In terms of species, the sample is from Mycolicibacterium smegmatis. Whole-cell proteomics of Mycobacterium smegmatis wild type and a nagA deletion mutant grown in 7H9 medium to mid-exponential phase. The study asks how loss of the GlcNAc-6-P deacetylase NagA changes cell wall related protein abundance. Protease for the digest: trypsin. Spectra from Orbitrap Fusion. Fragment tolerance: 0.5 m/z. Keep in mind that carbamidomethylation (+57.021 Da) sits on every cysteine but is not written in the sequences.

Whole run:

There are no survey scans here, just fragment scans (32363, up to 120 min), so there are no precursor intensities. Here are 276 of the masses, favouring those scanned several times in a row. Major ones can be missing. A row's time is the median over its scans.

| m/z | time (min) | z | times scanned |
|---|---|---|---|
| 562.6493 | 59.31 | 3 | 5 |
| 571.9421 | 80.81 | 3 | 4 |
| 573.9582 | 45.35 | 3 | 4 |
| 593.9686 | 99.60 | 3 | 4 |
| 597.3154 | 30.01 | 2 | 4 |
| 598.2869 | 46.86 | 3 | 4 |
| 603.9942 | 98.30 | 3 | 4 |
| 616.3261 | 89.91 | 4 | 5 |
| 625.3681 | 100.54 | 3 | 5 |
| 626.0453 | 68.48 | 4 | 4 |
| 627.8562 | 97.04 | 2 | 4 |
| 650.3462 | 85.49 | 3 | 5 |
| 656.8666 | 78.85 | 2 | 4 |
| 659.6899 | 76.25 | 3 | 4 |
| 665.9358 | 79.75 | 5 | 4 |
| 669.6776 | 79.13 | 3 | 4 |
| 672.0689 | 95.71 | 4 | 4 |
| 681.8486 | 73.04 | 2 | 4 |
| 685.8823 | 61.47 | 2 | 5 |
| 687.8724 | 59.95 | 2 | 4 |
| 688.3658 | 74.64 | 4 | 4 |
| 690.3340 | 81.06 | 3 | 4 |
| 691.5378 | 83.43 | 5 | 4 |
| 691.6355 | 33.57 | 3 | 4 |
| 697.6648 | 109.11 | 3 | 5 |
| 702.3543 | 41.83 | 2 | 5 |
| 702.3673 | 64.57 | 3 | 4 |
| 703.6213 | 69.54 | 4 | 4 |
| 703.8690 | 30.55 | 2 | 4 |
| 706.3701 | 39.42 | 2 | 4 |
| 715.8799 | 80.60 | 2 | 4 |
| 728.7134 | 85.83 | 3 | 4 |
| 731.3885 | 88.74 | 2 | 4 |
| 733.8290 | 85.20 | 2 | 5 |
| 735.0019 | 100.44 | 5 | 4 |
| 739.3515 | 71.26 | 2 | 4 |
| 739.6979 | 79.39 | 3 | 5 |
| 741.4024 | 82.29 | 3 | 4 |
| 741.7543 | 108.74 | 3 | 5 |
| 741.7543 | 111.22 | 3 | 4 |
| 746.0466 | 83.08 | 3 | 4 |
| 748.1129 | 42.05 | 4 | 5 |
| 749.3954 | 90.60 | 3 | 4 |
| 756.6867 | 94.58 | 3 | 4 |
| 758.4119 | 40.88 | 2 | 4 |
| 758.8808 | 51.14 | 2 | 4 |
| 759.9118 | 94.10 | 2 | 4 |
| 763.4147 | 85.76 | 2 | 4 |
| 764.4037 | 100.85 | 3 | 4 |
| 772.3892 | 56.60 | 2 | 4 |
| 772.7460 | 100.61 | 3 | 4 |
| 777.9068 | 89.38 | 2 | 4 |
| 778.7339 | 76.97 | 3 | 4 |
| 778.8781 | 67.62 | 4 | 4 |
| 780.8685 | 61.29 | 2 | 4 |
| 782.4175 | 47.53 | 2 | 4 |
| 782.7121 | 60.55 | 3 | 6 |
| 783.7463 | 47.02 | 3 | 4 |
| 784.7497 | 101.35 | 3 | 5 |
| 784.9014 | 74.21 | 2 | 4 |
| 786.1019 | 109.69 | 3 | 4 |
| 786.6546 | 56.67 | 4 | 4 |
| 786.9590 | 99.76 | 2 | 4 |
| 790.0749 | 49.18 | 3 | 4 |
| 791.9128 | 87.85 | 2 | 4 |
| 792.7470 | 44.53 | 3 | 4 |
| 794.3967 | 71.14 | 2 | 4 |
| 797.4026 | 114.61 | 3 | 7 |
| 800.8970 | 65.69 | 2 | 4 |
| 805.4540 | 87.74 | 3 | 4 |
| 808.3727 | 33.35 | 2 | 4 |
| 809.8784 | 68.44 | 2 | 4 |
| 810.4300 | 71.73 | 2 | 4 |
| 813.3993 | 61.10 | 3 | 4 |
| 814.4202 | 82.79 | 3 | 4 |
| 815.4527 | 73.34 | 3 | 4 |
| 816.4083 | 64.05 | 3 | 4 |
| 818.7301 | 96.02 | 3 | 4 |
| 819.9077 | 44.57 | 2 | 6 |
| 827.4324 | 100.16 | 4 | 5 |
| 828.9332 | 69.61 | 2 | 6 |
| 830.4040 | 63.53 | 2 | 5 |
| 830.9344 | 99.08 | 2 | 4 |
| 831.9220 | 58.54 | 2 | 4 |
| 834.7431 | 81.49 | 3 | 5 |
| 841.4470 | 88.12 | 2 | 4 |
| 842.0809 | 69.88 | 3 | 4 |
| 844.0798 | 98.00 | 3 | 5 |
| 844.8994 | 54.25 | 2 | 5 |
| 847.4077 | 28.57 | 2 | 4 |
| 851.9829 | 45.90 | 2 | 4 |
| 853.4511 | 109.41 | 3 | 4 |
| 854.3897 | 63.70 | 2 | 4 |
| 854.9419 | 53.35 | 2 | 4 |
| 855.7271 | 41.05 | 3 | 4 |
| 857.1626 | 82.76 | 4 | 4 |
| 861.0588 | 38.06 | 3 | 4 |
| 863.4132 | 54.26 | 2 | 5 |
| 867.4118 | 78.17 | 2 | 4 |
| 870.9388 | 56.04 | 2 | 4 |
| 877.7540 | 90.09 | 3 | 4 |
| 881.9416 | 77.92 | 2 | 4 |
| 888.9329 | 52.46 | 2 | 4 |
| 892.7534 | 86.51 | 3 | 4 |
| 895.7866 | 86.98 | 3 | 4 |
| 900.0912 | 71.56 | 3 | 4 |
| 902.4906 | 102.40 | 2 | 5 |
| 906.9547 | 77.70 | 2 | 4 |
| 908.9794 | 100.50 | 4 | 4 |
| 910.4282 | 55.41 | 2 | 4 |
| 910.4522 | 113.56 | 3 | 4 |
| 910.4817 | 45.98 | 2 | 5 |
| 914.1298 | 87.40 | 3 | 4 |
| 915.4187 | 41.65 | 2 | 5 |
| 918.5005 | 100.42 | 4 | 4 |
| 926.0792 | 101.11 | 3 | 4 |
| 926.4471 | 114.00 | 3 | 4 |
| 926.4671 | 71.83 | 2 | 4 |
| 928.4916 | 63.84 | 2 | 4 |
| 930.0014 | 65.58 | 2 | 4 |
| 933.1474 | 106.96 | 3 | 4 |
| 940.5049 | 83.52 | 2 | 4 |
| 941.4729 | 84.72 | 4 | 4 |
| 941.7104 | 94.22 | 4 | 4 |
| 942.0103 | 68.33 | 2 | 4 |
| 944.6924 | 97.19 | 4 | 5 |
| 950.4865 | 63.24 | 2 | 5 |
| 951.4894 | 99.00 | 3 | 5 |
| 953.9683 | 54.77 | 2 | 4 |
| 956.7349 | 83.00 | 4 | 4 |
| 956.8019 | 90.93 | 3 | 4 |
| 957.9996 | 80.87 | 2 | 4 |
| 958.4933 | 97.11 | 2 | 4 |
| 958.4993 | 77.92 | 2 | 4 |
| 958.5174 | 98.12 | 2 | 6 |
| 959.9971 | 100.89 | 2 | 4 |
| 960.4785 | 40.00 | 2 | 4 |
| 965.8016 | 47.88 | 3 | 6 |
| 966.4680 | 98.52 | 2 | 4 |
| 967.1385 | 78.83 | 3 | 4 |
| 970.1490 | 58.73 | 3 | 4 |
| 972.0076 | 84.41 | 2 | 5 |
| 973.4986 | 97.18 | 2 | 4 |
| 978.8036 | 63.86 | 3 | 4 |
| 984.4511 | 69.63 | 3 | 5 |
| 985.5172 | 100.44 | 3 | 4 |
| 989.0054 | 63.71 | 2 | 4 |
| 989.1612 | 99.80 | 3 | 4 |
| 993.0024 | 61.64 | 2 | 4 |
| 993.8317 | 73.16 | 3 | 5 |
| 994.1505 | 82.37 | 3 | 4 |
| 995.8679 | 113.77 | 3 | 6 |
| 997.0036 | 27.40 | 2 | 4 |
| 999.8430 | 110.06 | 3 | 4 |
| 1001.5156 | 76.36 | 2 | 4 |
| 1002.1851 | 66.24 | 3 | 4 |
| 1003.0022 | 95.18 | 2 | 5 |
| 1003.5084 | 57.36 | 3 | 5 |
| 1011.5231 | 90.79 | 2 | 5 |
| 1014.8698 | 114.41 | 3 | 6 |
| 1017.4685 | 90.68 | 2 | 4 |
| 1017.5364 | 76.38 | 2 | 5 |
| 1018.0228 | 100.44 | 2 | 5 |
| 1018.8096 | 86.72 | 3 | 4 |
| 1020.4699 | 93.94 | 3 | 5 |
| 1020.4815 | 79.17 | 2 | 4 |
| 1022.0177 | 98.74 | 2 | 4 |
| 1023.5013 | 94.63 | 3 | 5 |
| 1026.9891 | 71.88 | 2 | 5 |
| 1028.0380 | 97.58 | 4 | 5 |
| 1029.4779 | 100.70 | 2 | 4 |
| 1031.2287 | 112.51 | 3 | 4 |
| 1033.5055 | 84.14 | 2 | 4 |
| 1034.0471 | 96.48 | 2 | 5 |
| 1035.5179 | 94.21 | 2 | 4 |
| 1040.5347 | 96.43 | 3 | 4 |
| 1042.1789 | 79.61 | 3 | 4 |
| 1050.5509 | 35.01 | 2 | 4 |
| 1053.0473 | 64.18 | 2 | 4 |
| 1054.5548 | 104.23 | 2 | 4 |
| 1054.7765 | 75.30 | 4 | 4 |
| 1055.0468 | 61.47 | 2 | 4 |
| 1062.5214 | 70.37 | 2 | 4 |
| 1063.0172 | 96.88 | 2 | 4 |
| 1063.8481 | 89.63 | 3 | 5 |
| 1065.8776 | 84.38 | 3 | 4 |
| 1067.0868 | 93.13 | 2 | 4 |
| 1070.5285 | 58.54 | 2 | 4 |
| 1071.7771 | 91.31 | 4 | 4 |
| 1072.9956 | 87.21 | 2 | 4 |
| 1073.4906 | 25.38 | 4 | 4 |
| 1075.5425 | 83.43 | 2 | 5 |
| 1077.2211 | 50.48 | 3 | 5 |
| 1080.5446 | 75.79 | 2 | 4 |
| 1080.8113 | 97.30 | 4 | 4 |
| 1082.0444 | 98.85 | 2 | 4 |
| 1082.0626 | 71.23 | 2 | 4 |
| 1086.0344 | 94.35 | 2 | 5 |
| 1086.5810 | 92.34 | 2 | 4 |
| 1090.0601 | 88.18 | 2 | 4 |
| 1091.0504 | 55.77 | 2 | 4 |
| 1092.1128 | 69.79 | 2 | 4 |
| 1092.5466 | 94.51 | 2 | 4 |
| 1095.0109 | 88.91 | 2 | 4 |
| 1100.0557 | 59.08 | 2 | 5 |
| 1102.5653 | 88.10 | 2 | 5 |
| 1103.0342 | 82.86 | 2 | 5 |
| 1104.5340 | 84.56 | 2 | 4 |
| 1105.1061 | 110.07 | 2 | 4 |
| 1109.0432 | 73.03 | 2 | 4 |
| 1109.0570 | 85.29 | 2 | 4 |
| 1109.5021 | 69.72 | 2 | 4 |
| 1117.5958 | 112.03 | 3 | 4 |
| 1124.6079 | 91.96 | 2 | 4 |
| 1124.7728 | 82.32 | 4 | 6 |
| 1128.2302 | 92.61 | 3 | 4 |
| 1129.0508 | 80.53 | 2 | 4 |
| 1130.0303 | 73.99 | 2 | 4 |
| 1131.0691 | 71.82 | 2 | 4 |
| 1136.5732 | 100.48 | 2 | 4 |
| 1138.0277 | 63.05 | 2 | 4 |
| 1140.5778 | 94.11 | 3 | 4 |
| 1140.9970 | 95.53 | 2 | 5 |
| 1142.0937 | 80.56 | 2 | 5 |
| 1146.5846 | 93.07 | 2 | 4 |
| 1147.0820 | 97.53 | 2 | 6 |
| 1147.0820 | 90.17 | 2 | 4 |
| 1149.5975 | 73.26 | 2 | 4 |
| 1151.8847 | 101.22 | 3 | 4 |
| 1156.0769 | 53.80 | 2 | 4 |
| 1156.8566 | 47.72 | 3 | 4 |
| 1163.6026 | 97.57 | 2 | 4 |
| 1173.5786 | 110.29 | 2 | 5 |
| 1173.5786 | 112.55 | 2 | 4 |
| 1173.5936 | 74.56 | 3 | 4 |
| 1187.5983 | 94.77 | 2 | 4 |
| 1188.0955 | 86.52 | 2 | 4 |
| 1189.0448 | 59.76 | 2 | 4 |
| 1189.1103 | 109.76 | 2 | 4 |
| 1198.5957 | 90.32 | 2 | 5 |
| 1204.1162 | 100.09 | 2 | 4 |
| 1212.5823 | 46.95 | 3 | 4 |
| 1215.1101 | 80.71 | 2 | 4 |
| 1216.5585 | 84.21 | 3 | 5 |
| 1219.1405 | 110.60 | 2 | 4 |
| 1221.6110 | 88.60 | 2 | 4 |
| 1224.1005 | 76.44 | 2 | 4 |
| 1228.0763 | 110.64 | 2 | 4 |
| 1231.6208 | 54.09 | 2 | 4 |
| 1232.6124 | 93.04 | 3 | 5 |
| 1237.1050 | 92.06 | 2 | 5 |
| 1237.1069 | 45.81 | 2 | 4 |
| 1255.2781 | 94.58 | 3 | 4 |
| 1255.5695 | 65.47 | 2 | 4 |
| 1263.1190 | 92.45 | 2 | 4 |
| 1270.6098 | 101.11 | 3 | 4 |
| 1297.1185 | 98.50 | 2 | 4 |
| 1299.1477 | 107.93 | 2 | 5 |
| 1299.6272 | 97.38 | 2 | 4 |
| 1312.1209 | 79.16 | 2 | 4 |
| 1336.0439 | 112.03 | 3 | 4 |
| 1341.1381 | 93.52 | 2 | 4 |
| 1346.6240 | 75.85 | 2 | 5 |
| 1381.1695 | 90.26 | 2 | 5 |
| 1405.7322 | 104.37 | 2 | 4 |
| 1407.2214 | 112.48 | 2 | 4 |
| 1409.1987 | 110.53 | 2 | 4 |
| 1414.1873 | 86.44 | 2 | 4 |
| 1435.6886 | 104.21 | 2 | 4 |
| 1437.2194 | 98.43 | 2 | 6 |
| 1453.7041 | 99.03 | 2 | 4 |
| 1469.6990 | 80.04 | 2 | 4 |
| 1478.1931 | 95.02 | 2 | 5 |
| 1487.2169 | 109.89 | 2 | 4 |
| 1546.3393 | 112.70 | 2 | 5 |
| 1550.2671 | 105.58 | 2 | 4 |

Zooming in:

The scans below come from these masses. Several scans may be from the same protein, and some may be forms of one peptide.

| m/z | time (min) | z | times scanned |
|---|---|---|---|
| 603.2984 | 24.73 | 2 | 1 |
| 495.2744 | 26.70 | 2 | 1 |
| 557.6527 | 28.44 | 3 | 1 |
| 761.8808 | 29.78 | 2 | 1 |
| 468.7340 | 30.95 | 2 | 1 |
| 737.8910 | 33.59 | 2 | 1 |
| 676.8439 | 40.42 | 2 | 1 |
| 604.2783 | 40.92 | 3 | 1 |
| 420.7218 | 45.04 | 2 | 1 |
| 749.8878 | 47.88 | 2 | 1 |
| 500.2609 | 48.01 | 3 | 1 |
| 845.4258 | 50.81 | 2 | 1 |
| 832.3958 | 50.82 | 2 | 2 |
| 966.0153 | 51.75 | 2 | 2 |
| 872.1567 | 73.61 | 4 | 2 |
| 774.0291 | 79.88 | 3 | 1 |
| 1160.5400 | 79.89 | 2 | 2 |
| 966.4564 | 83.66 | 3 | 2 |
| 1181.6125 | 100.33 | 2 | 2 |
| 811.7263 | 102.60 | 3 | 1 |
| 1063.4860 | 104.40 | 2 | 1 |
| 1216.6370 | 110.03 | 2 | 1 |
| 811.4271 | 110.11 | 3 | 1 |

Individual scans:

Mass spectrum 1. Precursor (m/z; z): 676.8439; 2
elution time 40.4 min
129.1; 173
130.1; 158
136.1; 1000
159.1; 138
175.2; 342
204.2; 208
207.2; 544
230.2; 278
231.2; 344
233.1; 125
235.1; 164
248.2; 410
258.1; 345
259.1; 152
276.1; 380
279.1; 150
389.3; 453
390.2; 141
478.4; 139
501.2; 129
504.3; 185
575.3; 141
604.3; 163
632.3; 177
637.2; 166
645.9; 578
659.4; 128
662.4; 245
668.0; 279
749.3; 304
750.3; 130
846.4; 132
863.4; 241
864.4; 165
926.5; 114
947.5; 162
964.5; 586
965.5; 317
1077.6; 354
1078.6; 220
Ions assigned: 964.5 is y9; 389.3 is y3 or b3; 248.2 is a2; 276.1 is y2 or b2; 1077.6 is y10; 258.1 is b2-H2O; 175.2 is y1; 965.5 is y9 isotope; 749.3 is y7; 668.0 is prec-H2O²⁺; 662.4 is y6; 863.4 is y8; 1078.6 is y10 isotope; 504.3 is y4; 864.4 is y8 isotope; 604.3 is b5; 947.5 is b9-NH3 or y9-NH3; 846.4 is y8-NH3; 750.3 is y7 isotope
First choice: QFITNSGTDITR (prob. 99%)
From: Acyl-CoA dehydrogenase FadE19 (MSMEI_4598, I7GDZ5)

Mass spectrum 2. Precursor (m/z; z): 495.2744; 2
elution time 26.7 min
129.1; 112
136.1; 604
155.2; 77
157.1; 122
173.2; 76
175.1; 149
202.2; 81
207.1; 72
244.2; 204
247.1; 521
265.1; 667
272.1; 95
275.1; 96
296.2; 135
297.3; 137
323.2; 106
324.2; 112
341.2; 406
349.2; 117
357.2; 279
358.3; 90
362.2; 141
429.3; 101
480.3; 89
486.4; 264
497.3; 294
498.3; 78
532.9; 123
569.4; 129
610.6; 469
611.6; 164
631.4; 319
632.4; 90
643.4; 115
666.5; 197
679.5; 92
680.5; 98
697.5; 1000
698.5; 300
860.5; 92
Ions assigned: 697.5 is y6; 265.1 is a2; 136.1 is Y immonium; 610.6 is y5; 341.2 is y3; 631.4 is b5-H2O; 698.5 is y6 isotope; 497.3 is y4; 486.4 is prec-H2O²⁺; 244.2 is y2; 611.6 is y5 isotope; 362.2 is b3-H2O; 349.2 is y6²⁺; 324.2 is y3-NH3; 129.1 is y1-H2O; 323.2 is y3-H2O; 275.1 is b2-H2O; 679.5 is y6-H2O; 860.5 is y7; 480.3 is y4-NH3; 498.3 is y4 isotope
First choice: EYSLRPPK (prob. 99%)
From: Proteasome-associated ATPase (mpa, A0QZ54)

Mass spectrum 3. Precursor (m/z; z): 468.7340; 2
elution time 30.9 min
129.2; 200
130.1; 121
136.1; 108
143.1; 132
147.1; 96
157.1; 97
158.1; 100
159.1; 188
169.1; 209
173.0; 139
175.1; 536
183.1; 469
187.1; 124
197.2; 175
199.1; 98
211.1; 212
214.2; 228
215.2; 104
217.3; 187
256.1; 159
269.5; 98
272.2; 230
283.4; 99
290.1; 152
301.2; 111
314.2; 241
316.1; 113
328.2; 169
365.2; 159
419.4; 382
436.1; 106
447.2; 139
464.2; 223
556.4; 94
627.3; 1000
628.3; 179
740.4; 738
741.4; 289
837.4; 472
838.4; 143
Ions assigned: 627.3 is y4; 740.4 is y5; 175.1 is y1; 837.4 is y6; 419.4 is y6²⁺; 741.4 is y5 isotope; 314.2 is y4²⁺; 464.2 is y3; 169.1 is a2; 628.3 is y4 isotope; 197.2 is b2; 838.4 is y6 isotope; 447.2 is y3-NH3; 136.1 is Y immonium; 158.1 is y1-NH3; 157.1 is y1-H2O
First choice: VPLYCER (prob. 99%)
From: GAF domain, putative (MSMEG_4553, A0R0Y6)

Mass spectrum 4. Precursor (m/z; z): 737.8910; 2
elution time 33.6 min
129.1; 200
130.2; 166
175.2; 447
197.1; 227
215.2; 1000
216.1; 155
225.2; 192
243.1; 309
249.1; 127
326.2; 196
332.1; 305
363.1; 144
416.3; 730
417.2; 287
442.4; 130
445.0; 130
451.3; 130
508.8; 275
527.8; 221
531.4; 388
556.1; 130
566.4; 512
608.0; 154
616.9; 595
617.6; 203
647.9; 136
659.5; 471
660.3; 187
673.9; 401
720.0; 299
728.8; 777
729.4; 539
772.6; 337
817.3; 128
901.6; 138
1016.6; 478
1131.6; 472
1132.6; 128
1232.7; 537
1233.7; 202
Ions assigned: 215.2 is a2; 728.8 is prec-H2O²⁺; 416.3 is y3; 616.9 is y10²⁺; 1232.7 is y10; 566.4 is y9²⁺; 1016.6 is y8; 1131.6 is y9; 659.5 is y5; 175.2 is y1; 673.9 is y11²⁺; 531.4 is y4; 772.6 is y6; 243.1 is b2; 417.2 is y3 isotope; 508.8 is y8²⁺; 1233.7 is y10 isotope; 326.2 is b3-H2O; 225.2 is b2-H2O; 660.3 is y5 isotope; 608.0 is y10-H2O²⁺; 901.6 is y7; 451.3 is y7²⁺; 556.1 is b5-H2O; 1132.6 is y9 isotope
First choice: ELTDDELKDKLR (prob. 99%)
From: Large ribosomal subunit protein uL29 (rpmC, A0QSD9)

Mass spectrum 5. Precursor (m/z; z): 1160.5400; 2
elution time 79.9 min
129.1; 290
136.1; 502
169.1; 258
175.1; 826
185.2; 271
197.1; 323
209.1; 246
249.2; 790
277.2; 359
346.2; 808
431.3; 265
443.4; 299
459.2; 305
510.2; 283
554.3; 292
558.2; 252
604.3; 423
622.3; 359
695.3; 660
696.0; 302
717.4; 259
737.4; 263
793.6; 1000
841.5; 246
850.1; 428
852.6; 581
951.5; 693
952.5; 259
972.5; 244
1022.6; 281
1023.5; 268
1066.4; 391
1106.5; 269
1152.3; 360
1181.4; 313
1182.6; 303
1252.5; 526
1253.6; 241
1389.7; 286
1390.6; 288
Ions assigned: 793.6 is y14²⁺; 175.1 is y1; 249.2 is a2; 951.5 is y8; 695.3 is y12²⁺; 1252.5 is y11; 850.1 is y15²⁺; 604.3 is b5-H2O; 1066.4 is y9; 277.2 is b2; 622.3 is b5; 1181.4 is y10; 1390.6 is y12 isotope; 1389.7 is y12; 1022.6 is y18²⁺; 737.4 is y6; 952.5 is y8 isotope; 717.4 is b6-H2O; 1253.6 is y11 isotope
First choice: YLTEDLPVHADDLTEFNGDR (prob. 99%)
From: Proteasome-associated ATPase (mpa, A0QZ54)

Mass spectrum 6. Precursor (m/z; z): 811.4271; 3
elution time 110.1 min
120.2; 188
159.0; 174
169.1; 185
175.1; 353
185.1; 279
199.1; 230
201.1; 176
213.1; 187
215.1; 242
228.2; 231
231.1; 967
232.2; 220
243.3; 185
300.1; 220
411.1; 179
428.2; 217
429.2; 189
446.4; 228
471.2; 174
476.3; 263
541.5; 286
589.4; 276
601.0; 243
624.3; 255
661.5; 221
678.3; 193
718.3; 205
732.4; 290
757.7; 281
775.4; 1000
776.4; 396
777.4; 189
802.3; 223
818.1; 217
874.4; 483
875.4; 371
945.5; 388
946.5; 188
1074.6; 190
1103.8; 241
Ions assigned: 775.4 is y7; 874.4 is y8; 776.4 is y7 isotope; 945.5 is y9; 175.1 is y1; 732.4 is y14²⁺; 589.4 is y5; 476.3 is y4; 624.3 is b6-H2O; 228.2 is b2; 428.2 is b4; 718.3 is y6; 1074.6 is y10; 120.2 is F immonium; 411.1 is b4-NH3
First choice: LNEALTVVEAGNFEAVGEISTLR (prob. 99%)
From: Proteasome-associated ATPase (mpa, A0QZ54)

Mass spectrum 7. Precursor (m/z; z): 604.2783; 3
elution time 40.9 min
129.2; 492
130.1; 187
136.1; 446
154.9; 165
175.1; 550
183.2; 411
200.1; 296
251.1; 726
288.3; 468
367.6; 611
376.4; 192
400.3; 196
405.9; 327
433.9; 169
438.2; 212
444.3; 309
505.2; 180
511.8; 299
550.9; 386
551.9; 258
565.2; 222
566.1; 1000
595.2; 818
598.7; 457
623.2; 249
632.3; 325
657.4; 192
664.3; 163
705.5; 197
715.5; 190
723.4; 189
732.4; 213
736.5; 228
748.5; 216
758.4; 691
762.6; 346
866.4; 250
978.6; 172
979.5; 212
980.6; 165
Ions assigned: 566.1 is y13³⁺; 251.1 is a2; 367.6 is y8³⁺; 175.1 is y1; 288.3 is y2; 598.7 is prec-H2O³⁺; 136.1 is Y immonium; 550.9 is y8²⁺; 762.6 is b12²⁺; 405.9 is y9³⁺; 444.3 is y10³⁺; 511.8 is y12³⁺; 723.4 is y11²⁺
First choice: DYSDDDRRELEELR (prob. 90%)
From: GAF domain, putative (MSMEG_4553, A0R0Y6)

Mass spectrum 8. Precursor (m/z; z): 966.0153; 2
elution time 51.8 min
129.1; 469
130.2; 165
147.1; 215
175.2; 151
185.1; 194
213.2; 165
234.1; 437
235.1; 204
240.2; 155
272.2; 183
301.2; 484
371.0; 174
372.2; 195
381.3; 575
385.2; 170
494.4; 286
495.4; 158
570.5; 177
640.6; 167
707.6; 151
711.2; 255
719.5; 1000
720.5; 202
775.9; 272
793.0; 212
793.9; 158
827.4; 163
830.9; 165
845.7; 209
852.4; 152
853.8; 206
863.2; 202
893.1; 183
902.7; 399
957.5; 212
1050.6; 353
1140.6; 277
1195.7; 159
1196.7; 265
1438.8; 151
Ions assigned: 719.5 is b6-H2O or b13²⁺; 381.3 is y3; 129.1 is y1-H2O; 234.1 is y2; 494.4 is y4; 775.9 is b14²⁺; 147.1 is y1; 845.7 is y15²⁺; 893.1 is b16²⁺; 640.6 is b5; 852.4 is b7
First choice: IKIERPDAEAAQDIFSK (prob. 90%)
From: Proteasome-associated ATPase (mpa, A0QZ54)

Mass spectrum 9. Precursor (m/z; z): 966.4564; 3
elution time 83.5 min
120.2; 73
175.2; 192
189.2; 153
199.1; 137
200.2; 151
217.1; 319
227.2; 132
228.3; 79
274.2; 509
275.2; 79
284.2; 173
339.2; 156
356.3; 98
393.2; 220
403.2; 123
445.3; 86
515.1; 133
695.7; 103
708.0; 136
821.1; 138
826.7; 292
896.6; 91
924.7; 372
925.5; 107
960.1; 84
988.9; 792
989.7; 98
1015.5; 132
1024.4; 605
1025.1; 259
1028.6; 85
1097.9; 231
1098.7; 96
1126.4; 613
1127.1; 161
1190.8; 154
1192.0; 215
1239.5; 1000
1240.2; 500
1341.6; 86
Ions assigned: 1239.5 is y25²⁺; 988.9 is y20²⁺; 1126.4 is y23²⁺; 1024.4 is y21²⁺; 274.2 is b3; 924.7 is y18²⁺; 217.1 is b2; 826.7 is y25³⁺; 1097.9 is y22²⁺; 393.2 is a4; 1192.0 is b25²⁺; 175.2 is y1; 1190.8 is y24²⁺; 189.2 is a2; 199.1 is b2-H2O; 403.2 is b4-H2O; 1341.6 is y27²⁺ or y12-H2O; 1028.6 is y9; 960.1 is y19²⁺; 120.2 is F immonium
First choice: SEGFPEGFAGAGSGSLSSEDAAELEALRR (prob. 90%)
From: Proteasome-associated ATPase (mpa, A0QZ54)

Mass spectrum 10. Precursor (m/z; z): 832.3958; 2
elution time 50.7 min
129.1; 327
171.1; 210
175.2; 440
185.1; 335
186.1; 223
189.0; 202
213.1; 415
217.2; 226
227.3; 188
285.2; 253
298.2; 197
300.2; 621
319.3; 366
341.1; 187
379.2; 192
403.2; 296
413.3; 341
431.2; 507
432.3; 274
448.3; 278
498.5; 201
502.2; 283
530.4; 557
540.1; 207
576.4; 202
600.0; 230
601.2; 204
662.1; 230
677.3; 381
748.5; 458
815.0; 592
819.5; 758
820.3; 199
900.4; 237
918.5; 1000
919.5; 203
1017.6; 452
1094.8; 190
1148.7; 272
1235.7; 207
Ions assigned: 918.5 is y10; 819.5 is y9; 748.5 is y8; 1017.6 is y11; 677.3 is y7; 319.3 is y3; 129.1 is y1-H2O; 448.3 is y4; 1148.7 is y12; 900.4 is y10-H2O; 217.2 is b2; 1235.7 is y13; 919.5 is y10 isotope; 189.0 is a2; 576.4 is y6; 820.3 is y9 isotope
First choice: SEPDSMVVAATAGEATK (prob. 99%)
From: GAF domain, putative (MSMEG_4553, A0R0Y6)

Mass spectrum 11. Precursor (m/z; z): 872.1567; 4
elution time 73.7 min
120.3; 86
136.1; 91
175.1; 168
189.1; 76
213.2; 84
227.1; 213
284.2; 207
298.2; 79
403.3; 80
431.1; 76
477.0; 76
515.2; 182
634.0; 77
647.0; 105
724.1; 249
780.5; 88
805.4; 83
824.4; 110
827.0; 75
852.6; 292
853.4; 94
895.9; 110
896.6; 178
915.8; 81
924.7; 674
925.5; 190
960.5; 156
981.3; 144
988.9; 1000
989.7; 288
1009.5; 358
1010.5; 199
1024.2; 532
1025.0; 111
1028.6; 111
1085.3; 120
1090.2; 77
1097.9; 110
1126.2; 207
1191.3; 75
Against scan 9, the neutral mass is about 588.25 Da heavier. The peaks in common include scan 9's y1, y9, y18²⁺, y20²⁺, y21²⁺, y22²⁺ and y23²⁺. Moved by the same mass: that scan's b2 to 805.4 (b7 here).
Ions assigned: 988.9 is y20²⁺; 924.7 is y18²⁺; 1024.2 is y21²⁺; 1009.5 is b9; 852.6 is y16²⁺; 724.1 is y13²⁺; 1126.2 is y23²⁺; 1010.5 is b9 isotope; 515.2 is y4 or y9²⁺; 175.1 is y1; 981.3 is a9; 1028.6 is y9; 1097.9 is y22²⁺; 895.9 is y17²⁺; 647.0 is b12²⁺; 780.5 is y14²⁺; 120.3 is F immonium; 805.4 is b7; 403.3 is b7²⁺; 189.1 is a2
First choice: SESERSEGFPEGFAGAGSGSLSSEDAAELEALRR (prob. 90%)
From: Proteasome-associated ATPase (mpa, A0QZ54)

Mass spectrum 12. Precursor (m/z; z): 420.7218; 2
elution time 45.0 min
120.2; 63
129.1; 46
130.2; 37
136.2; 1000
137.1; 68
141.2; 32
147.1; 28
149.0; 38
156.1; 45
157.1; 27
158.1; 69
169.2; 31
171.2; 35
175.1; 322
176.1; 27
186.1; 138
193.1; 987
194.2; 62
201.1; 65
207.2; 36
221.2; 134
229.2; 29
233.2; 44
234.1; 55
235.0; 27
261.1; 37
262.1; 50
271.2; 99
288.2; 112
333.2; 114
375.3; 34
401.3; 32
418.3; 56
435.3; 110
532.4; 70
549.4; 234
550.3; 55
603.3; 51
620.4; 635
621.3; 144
Ions assigned: 136.2 is Y immonium; 193.1 is a2; 620.4 is y5; 175.1 is y1; 549.4 is y4; 621.3 is y5 isotope; 221.2 is b2; 288.2 is y2; 435.3 is y3; 271.2 is y2-NH3; 532.4 is y4-NH3; 120.2 is F immonium; 418.3 is y3-NH3; 550.3 is y4 isotope; 603.3 is y5-NH3
First choice: GYANFLR (prob. 99%)
From: Acyl-CoA dehydrogenase FadE19 (MSMEI_4598, I7GDZ5)

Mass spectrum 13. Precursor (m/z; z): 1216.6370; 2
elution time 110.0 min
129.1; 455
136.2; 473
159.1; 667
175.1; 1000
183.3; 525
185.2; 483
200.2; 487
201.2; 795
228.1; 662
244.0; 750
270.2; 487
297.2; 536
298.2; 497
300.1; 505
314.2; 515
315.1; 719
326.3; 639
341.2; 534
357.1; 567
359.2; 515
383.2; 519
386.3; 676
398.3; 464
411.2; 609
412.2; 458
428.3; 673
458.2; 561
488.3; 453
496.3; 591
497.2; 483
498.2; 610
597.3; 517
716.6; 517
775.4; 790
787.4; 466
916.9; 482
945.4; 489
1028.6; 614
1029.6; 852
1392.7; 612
The same neutral mass as scan 6, at another charge and at about the same time. The peaks in common include scan 6's b2, b4, y1, y7 and y9.
Ions assigned: 175.1 is y1; 775.4 is y7; 428.3 is b4; 228.1 is b2; 1392.7 is y13; 357.1 is b3; 945.4 is y9; 200.2 is a2; 270.2 is y2-H2O
First choice: LNEALTVVEAGNFEAVGEISTLR (prob. 90%)
From: Proteasome-associated ATPase (mpa, A0QZ54)

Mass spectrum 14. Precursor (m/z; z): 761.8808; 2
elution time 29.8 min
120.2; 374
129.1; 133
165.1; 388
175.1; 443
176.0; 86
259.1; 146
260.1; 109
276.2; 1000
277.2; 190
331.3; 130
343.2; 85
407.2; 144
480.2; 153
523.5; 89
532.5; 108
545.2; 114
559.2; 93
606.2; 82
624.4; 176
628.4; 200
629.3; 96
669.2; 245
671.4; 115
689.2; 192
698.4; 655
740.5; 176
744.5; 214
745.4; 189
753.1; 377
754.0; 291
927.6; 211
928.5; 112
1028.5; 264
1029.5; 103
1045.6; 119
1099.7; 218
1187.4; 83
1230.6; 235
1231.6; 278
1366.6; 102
Ions assigned: 276.2 is b2; 175.1 is y1; 753.1 is prec-H2O²⁺; 1028.5 is y9-NH3; 1230.6 is y11-NH3; 1099.7 is y10-NH3; 628.4 is y5-H2O; 624.4 is y11²⁺; 259.1 is b2-NH3; 407.2 is b3; 331.3 is y2; 1045.6 is y9; 1029.5 is y9-NH3 isotope; 559.2 is y4; 523.5 is y9²⁺
First choice: FQMATGQLSNNRR (prob. 99%)
From: Large ribosomal subunit protein uL29 (rpmC, A0QSD9)

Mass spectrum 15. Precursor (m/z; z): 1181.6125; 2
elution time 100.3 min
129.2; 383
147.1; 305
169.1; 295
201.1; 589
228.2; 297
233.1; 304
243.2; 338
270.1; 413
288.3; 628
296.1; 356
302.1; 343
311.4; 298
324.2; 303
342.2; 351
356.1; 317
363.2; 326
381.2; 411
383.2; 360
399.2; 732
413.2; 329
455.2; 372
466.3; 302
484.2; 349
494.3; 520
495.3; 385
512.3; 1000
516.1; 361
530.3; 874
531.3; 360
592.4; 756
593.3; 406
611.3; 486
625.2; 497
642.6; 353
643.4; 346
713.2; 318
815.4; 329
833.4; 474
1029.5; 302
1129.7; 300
Ions assigned: 512.3 is b5-H2O; 530.3 is b5; 592.4 is y5; 399.2 is b4-H2O; 129.2 is y1-H2O; 531.3 is b5 isotope; 302.1 is a3; 243.2 is b2; 713.2 is y13²⁺; 147.1 is y1
First choice: EISSILVPVPTEGFTAEPAYNK (prob. 90%)
From: Acyl-CoA dehydrogenase FadE19 (MSMEI_4598, I7GDZ5)

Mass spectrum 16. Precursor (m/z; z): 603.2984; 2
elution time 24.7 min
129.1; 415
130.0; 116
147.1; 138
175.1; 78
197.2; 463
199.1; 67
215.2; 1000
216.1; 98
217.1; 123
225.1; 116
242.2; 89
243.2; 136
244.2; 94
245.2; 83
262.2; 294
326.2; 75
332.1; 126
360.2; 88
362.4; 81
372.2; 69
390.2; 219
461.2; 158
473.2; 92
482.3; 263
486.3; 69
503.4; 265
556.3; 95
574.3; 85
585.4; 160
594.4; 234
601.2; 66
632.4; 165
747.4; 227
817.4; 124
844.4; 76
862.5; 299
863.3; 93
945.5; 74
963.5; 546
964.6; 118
Against scan 4, this peptide measures about 269.19 Da lighter. Recurring here: that scan's b2. Moved by the same mass: scan 4's y3 to 147.1 (y1 here), y4 to 262.2 (y2 here), y5 to 390.2 (y3 here), y6 to 503.4 (y4 here), y7 to 632.4 (y5 here).
Ions assigned: 215.2 is a2; 963.5 is y8; 129.1 is y1-H2O; 862.5 is y7; 262.2 is y2; 503.4 is y4; 482.3 is y8²⁺; 594.4 is prec-H2O²⁺; 747.4 is y6; 390.2 is y3; 632.4 is y5; 147.1 is y1; 243.2 is b2; 964.6 is y8 isotope; 225.1 is b2-H2O; 556.3 is b5-H2O; 863.3 is y7 isotope; 574.3 is b5; 844.4 is y7-H2O; 326.2 is b3-H2O; 945.5 is y8-H2O; 372.2 is y3-H2O; 486.3 is y4-NH3
First choice: ELTDDELKDK (prob. 99%)
From: Large ribosomal subunit protein uL29 (rpmC, A0QSD9)

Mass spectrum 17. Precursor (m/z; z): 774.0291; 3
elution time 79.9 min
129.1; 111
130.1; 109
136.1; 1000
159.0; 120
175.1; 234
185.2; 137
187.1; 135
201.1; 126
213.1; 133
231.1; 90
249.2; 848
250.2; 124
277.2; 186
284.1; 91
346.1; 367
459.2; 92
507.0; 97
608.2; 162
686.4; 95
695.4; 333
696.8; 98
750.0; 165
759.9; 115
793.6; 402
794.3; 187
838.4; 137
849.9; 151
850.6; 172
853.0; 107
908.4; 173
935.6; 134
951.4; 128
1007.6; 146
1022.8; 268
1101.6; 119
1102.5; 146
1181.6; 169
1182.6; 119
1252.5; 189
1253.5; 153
Same neutral mass as scan 5, at another charge and at about the same time. Shared peaks include that scan's y1, y8, y10, y11, y12²⁺, y14²⁺, y15²⁺ and y18²⁺.
Ions assigned: 136.1 is Y immonium; 249.2 is a2; 793.6 is y14²⁺; 695.4 is y12²⁺; 1022.8 is y18²⁺; 175.1 is y1; 1252.5 is y11; 277.2 is b2; 1181.6 is y10; 608.2 is y5; 1253.5 is y11 isotope; 849.9 is y15²⁺; 838.4 is y7; 951.4 is y8; 1182.6 is y10 isotope; 686.4 is y12-H2O²⁺; 231.1 is y4²⁺
First choice: YLTEDLPVHADDLTEFNGDR (prob. 99%)
From: Proteasome-associated ATPase (mpa, A0QZ54)

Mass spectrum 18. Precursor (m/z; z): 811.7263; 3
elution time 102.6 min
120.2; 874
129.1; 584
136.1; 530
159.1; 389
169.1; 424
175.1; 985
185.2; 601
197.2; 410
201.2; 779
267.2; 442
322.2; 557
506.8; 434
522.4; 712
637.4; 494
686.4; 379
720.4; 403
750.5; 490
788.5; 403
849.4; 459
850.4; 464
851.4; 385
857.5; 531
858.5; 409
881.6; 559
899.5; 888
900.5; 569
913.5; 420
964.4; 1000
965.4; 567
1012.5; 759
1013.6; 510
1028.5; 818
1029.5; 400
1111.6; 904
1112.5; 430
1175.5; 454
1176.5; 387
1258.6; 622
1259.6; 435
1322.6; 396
Ions assigned: 175.1 is y1; 1111.6 is b11; 899.5 is b9; 120.2 is F immonium; 1028.5 is y8; 1012.5 is b10; 522.4 is y4; 900.5 is b9 isotope; 322.2 is y2; 1013.6 is b10 isotope; 637.4 is y5; 1175.5 is y9; 506.8 is b10²⁺; 1112.5 is b11 isotope; 913.5 is y7; 1029.5 is y8 isotope; 1322.6 is y10; 1176.5 is y9 isotope; 686.4 is b7-NH3
First choice: EKASEGTPVIVFFDEM(ox)DSIFR (prob. 98%)
From: Proteasome-associated ATPase (mpa, A0QZ54)

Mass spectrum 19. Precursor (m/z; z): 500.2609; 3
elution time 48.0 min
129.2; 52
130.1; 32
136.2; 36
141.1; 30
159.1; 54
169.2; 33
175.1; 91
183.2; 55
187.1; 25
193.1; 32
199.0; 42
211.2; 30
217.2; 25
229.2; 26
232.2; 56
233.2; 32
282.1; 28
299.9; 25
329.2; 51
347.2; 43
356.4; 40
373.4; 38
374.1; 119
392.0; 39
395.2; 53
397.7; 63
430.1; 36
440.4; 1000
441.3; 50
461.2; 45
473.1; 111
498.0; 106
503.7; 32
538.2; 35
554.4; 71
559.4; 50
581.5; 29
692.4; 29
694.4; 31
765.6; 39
Ions assigned: 440.4 is y8²⁺; 374.1 is b3-H2O; 498.0 is y9²⁺; 175.1 is y1; 554.4 is y10²⁺; 232.2 is y2; 329.2 is y3; 356.4 is y6²⁺; 217.2 is a2
First choice: EDM(ox)IDPAILRPGR (prob. 99%)
From: Proteasome-associated ATPase (mpa, A0QZ54)

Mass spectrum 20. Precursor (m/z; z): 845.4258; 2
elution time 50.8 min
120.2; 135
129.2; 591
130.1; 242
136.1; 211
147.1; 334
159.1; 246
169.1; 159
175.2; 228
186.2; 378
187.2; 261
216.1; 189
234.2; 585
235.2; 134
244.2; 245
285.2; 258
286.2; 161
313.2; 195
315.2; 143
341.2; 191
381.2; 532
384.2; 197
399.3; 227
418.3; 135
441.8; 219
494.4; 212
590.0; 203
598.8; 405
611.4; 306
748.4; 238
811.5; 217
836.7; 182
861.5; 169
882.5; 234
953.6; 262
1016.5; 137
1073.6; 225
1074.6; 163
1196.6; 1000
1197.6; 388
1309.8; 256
Relative to scan 8, this peptide measures about 241.18 Da lighter. Recurring here: scan 8's y1, y2, y3 and y4. Shifted by that mass: that scan's b5 to 399.3 (b3 here), b7 to 611.4 (b5 here).
Ions assigned: 1196.6 is b11; 129.2 is y1-H2O; 234.2 is y2; 381.2 is y3; 598.8 is b11²⁺; 1197.6 is b11 isotope; 147.1 is y1; 611.4 is b5; 953.6 is b9; 1309.8 is b12; 882.5 is b8; 399.3 is b3; 441.8 is b8²⁺; 811.5 is b7; 494.4 is y4; 216.1 is y2-H2O; 836.7 is prec-H2O²⁺; 861.5 is y8-H2O; 120.2 is F immonium
First choice: IERPDAEAAQDIFSK (prob. 99%)
From: Proteasome-associated ATPase (mpa, A0QZ54)

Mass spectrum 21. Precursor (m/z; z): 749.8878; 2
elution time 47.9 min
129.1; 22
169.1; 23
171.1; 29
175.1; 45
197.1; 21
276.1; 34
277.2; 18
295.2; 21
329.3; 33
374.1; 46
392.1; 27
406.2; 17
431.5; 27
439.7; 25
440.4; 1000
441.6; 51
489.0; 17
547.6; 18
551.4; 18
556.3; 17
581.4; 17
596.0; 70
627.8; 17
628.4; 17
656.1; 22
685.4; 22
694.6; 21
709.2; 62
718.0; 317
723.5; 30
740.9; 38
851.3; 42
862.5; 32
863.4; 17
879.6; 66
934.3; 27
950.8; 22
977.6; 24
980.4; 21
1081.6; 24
Same neutral mass as scan 19, in a different charge state and at about the same time. Shared peaks include scan 19's y1, y3 and y8²⁺.
Ions assigned: 440.4 is y8²⁺; 879.6 is y8; 374.1 is b3-H2O; 175.1 is y1; 740.9 is prec-H2O²⁺; 329.3 is y3; 862.5 is y8-NH3; 392.1 is b3; 977.6 is y9-NH3; 685.4 is y12²⁺; 694.6 is y6-NH3; 863.4 is y8-NH3 isotope
First choice: EDM(ox)IDPAILRPGR (prob. 99%)
From: Proteasome-associated ATPase (mpa, A0QZ54)

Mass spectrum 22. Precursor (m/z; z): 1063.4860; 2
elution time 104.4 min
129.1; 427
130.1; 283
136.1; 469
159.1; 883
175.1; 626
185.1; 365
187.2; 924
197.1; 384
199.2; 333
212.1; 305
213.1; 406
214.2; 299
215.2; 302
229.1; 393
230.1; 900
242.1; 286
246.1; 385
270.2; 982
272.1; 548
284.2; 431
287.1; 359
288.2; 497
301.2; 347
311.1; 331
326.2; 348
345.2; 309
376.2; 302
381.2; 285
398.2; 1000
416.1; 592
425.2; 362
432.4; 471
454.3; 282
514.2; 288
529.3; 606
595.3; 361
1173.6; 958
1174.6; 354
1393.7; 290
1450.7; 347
Ions assigned: 398.2 is b4-H2O; 270.2 is b3-H2O; 1173.6 is y10; 187.2 is b2; 159.1 is a2; 175.1 is y1; 529.3 is b5; 416.1 is b4; 288.2 is b3; 432.4 is y4; 136.1 is Y immonium; 246.1 is y2; 595.3 is y5; 1174.6 is y10 isotope; 1450.7 is y13; 345.2 is y3; 1393.7 is y12
First choice: DATQIFGGYGFMNEYSVAR (prob. 99%)
From: Acyl-CoA dehydrogenase FadE19 (MSMEI_4598, I7GDZ5)

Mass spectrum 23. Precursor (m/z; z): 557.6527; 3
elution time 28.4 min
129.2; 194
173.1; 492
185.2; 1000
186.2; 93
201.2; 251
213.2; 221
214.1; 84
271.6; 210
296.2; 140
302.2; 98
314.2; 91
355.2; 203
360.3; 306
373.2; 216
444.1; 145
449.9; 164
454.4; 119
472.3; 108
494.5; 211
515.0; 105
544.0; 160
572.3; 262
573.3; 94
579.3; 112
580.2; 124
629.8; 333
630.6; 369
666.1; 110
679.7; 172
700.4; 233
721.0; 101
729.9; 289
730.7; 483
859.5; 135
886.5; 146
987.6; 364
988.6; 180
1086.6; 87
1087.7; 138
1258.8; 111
Ions assigned: 185.2 is a2; 987.6 is y9; 629.8 is y12²⁺; 360.3 is y3; 729.9 is y14²⁺; 572.3 is y5; 700.4 is y6; 213.2 is b2; 494.5 is y9²⁺; 129.2 is y1-H2O; 988.6 is y9 isotope; 679.7 is y13²⁺; 544.0 is y10²⁺; 886.5 is y8; 444.1 is y8²⁺; 296.2 is b3-H2O or y8³⁺; 579.3 is y11²⁺; 1258.8 is y12; 721.0 is y14-H2O²⁺; 573.3 is y5 isotope; 314.2 is b3; 1086.6 is y10
First choice: LVTVTAVTGEKPDGRK (prob. 99%)
From: Acyl-CoA dehydrogenase FadE19 (MSMEI_4598, I7GDZ5)

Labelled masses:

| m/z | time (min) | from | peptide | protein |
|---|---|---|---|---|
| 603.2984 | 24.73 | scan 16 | ELTDDELKDK | rpmC |
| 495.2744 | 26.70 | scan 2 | EYSLRPPK | mpa |
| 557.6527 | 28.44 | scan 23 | LVTVTAVTGEKPDGRK | Acyl-CoA dehydrogenase FadE19 (I7GDZ5) |
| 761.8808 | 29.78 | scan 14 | FQMATGQLSNNRR | rpmC |
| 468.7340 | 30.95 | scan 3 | VPLYCER | GAF domain, putative (A0R0Y6) |
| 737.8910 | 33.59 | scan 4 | ELTDDELKDKLR | rpmC |
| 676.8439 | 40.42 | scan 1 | QFITNSGTDITR | Acyl-CoA dehydrogenase FadE19 (I7GDZ5) |
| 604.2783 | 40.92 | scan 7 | DYSDDDRRELEELR | GAF domain, putative (A0R0Y6) |
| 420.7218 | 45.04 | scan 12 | GYANFLR | Acyl-CoA dehydrogenase FadE19 (I7GDZ5) |
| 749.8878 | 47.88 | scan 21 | EDM(ox)IDPAILRPGR | mpa |
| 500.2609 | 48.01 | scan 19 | EDM(ox)IDPAILRPGR | mpa |
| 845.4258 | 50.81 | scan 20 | IERPDAEAAQDIFSK | mpa |
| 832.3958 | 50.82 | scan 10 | SEPDSMVVAATAGEATK | GAF domain, putative (A0R0Y6) |
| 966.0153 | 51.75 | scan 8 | IKIERPDAEAAQDIFSK | mpa |
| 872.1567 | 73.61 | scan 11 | SESERSEGFPEGFAGAGSGSLSSEDAAELEALRR | mpa |
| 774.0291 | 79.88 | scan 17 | YLTEDLPVHADDLTEFNGDR | mpa |
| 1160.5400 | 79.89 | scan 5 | YLTEDLPVHADDLTEFNGDR | mpa |
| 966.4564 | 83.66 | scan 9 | SEGFPEGFAGAGSGSLSSEDAAELEALRR | mpa |
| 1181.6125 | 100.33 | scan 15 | EISSILVPVPTEGFTAEPAYNK | Acyl-CoA dehydrogenase FadE19 (I7GDZ5) |
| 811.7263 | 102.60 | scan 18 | EKASEGTPVIVFFDEM(ox)DSIFR | mpa |
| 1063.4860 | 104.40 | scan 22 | DATQIFGGYGFMNEYSVAR | Acyl-CoA dehydrogenase FadE19 (I7GDZ5) |
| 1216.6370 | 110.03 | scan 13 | LNEALTVVEAGNFEAVGEISTLR | mpa |
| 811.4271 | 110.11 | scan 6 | LNEALTVVEAGNFEAVGEISTLR | mpa |

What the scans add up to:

- Scans 1, 12, 15, 22 and 23: 5 peptides of Acyl-CoA dehydrogenase FadE19 (MSMEI_4598, I7GDZ5). These scans cover residues 160-209, 239-245 and 341-359 of its 387 residues.
- Scans 2, 5, 6, 8, 9, 11, 13, 17, 18, 19, 20 and 21: 9 peptides of Proteasome-associated ATPase (mpa, A0QZ54). These scans cover residues 2-35, 147-169, 284-291, 362-382, 422-434 and 439-475 of its 613 residues.
- Scans 3, 7 and 10: 3 peptides of GAF domain, putative (MSMEG_4553, A0R0Y6). These scans cover residues 39-55, 73-79 and 137-150 of its 165 residues.
- Scans 4, 14 and 16: 3 peptides of Large ribosomal subunit protein uL29 (rpmC, A0QSD9). These scans cover residues 12-23 and 34-46 of its 77 residues.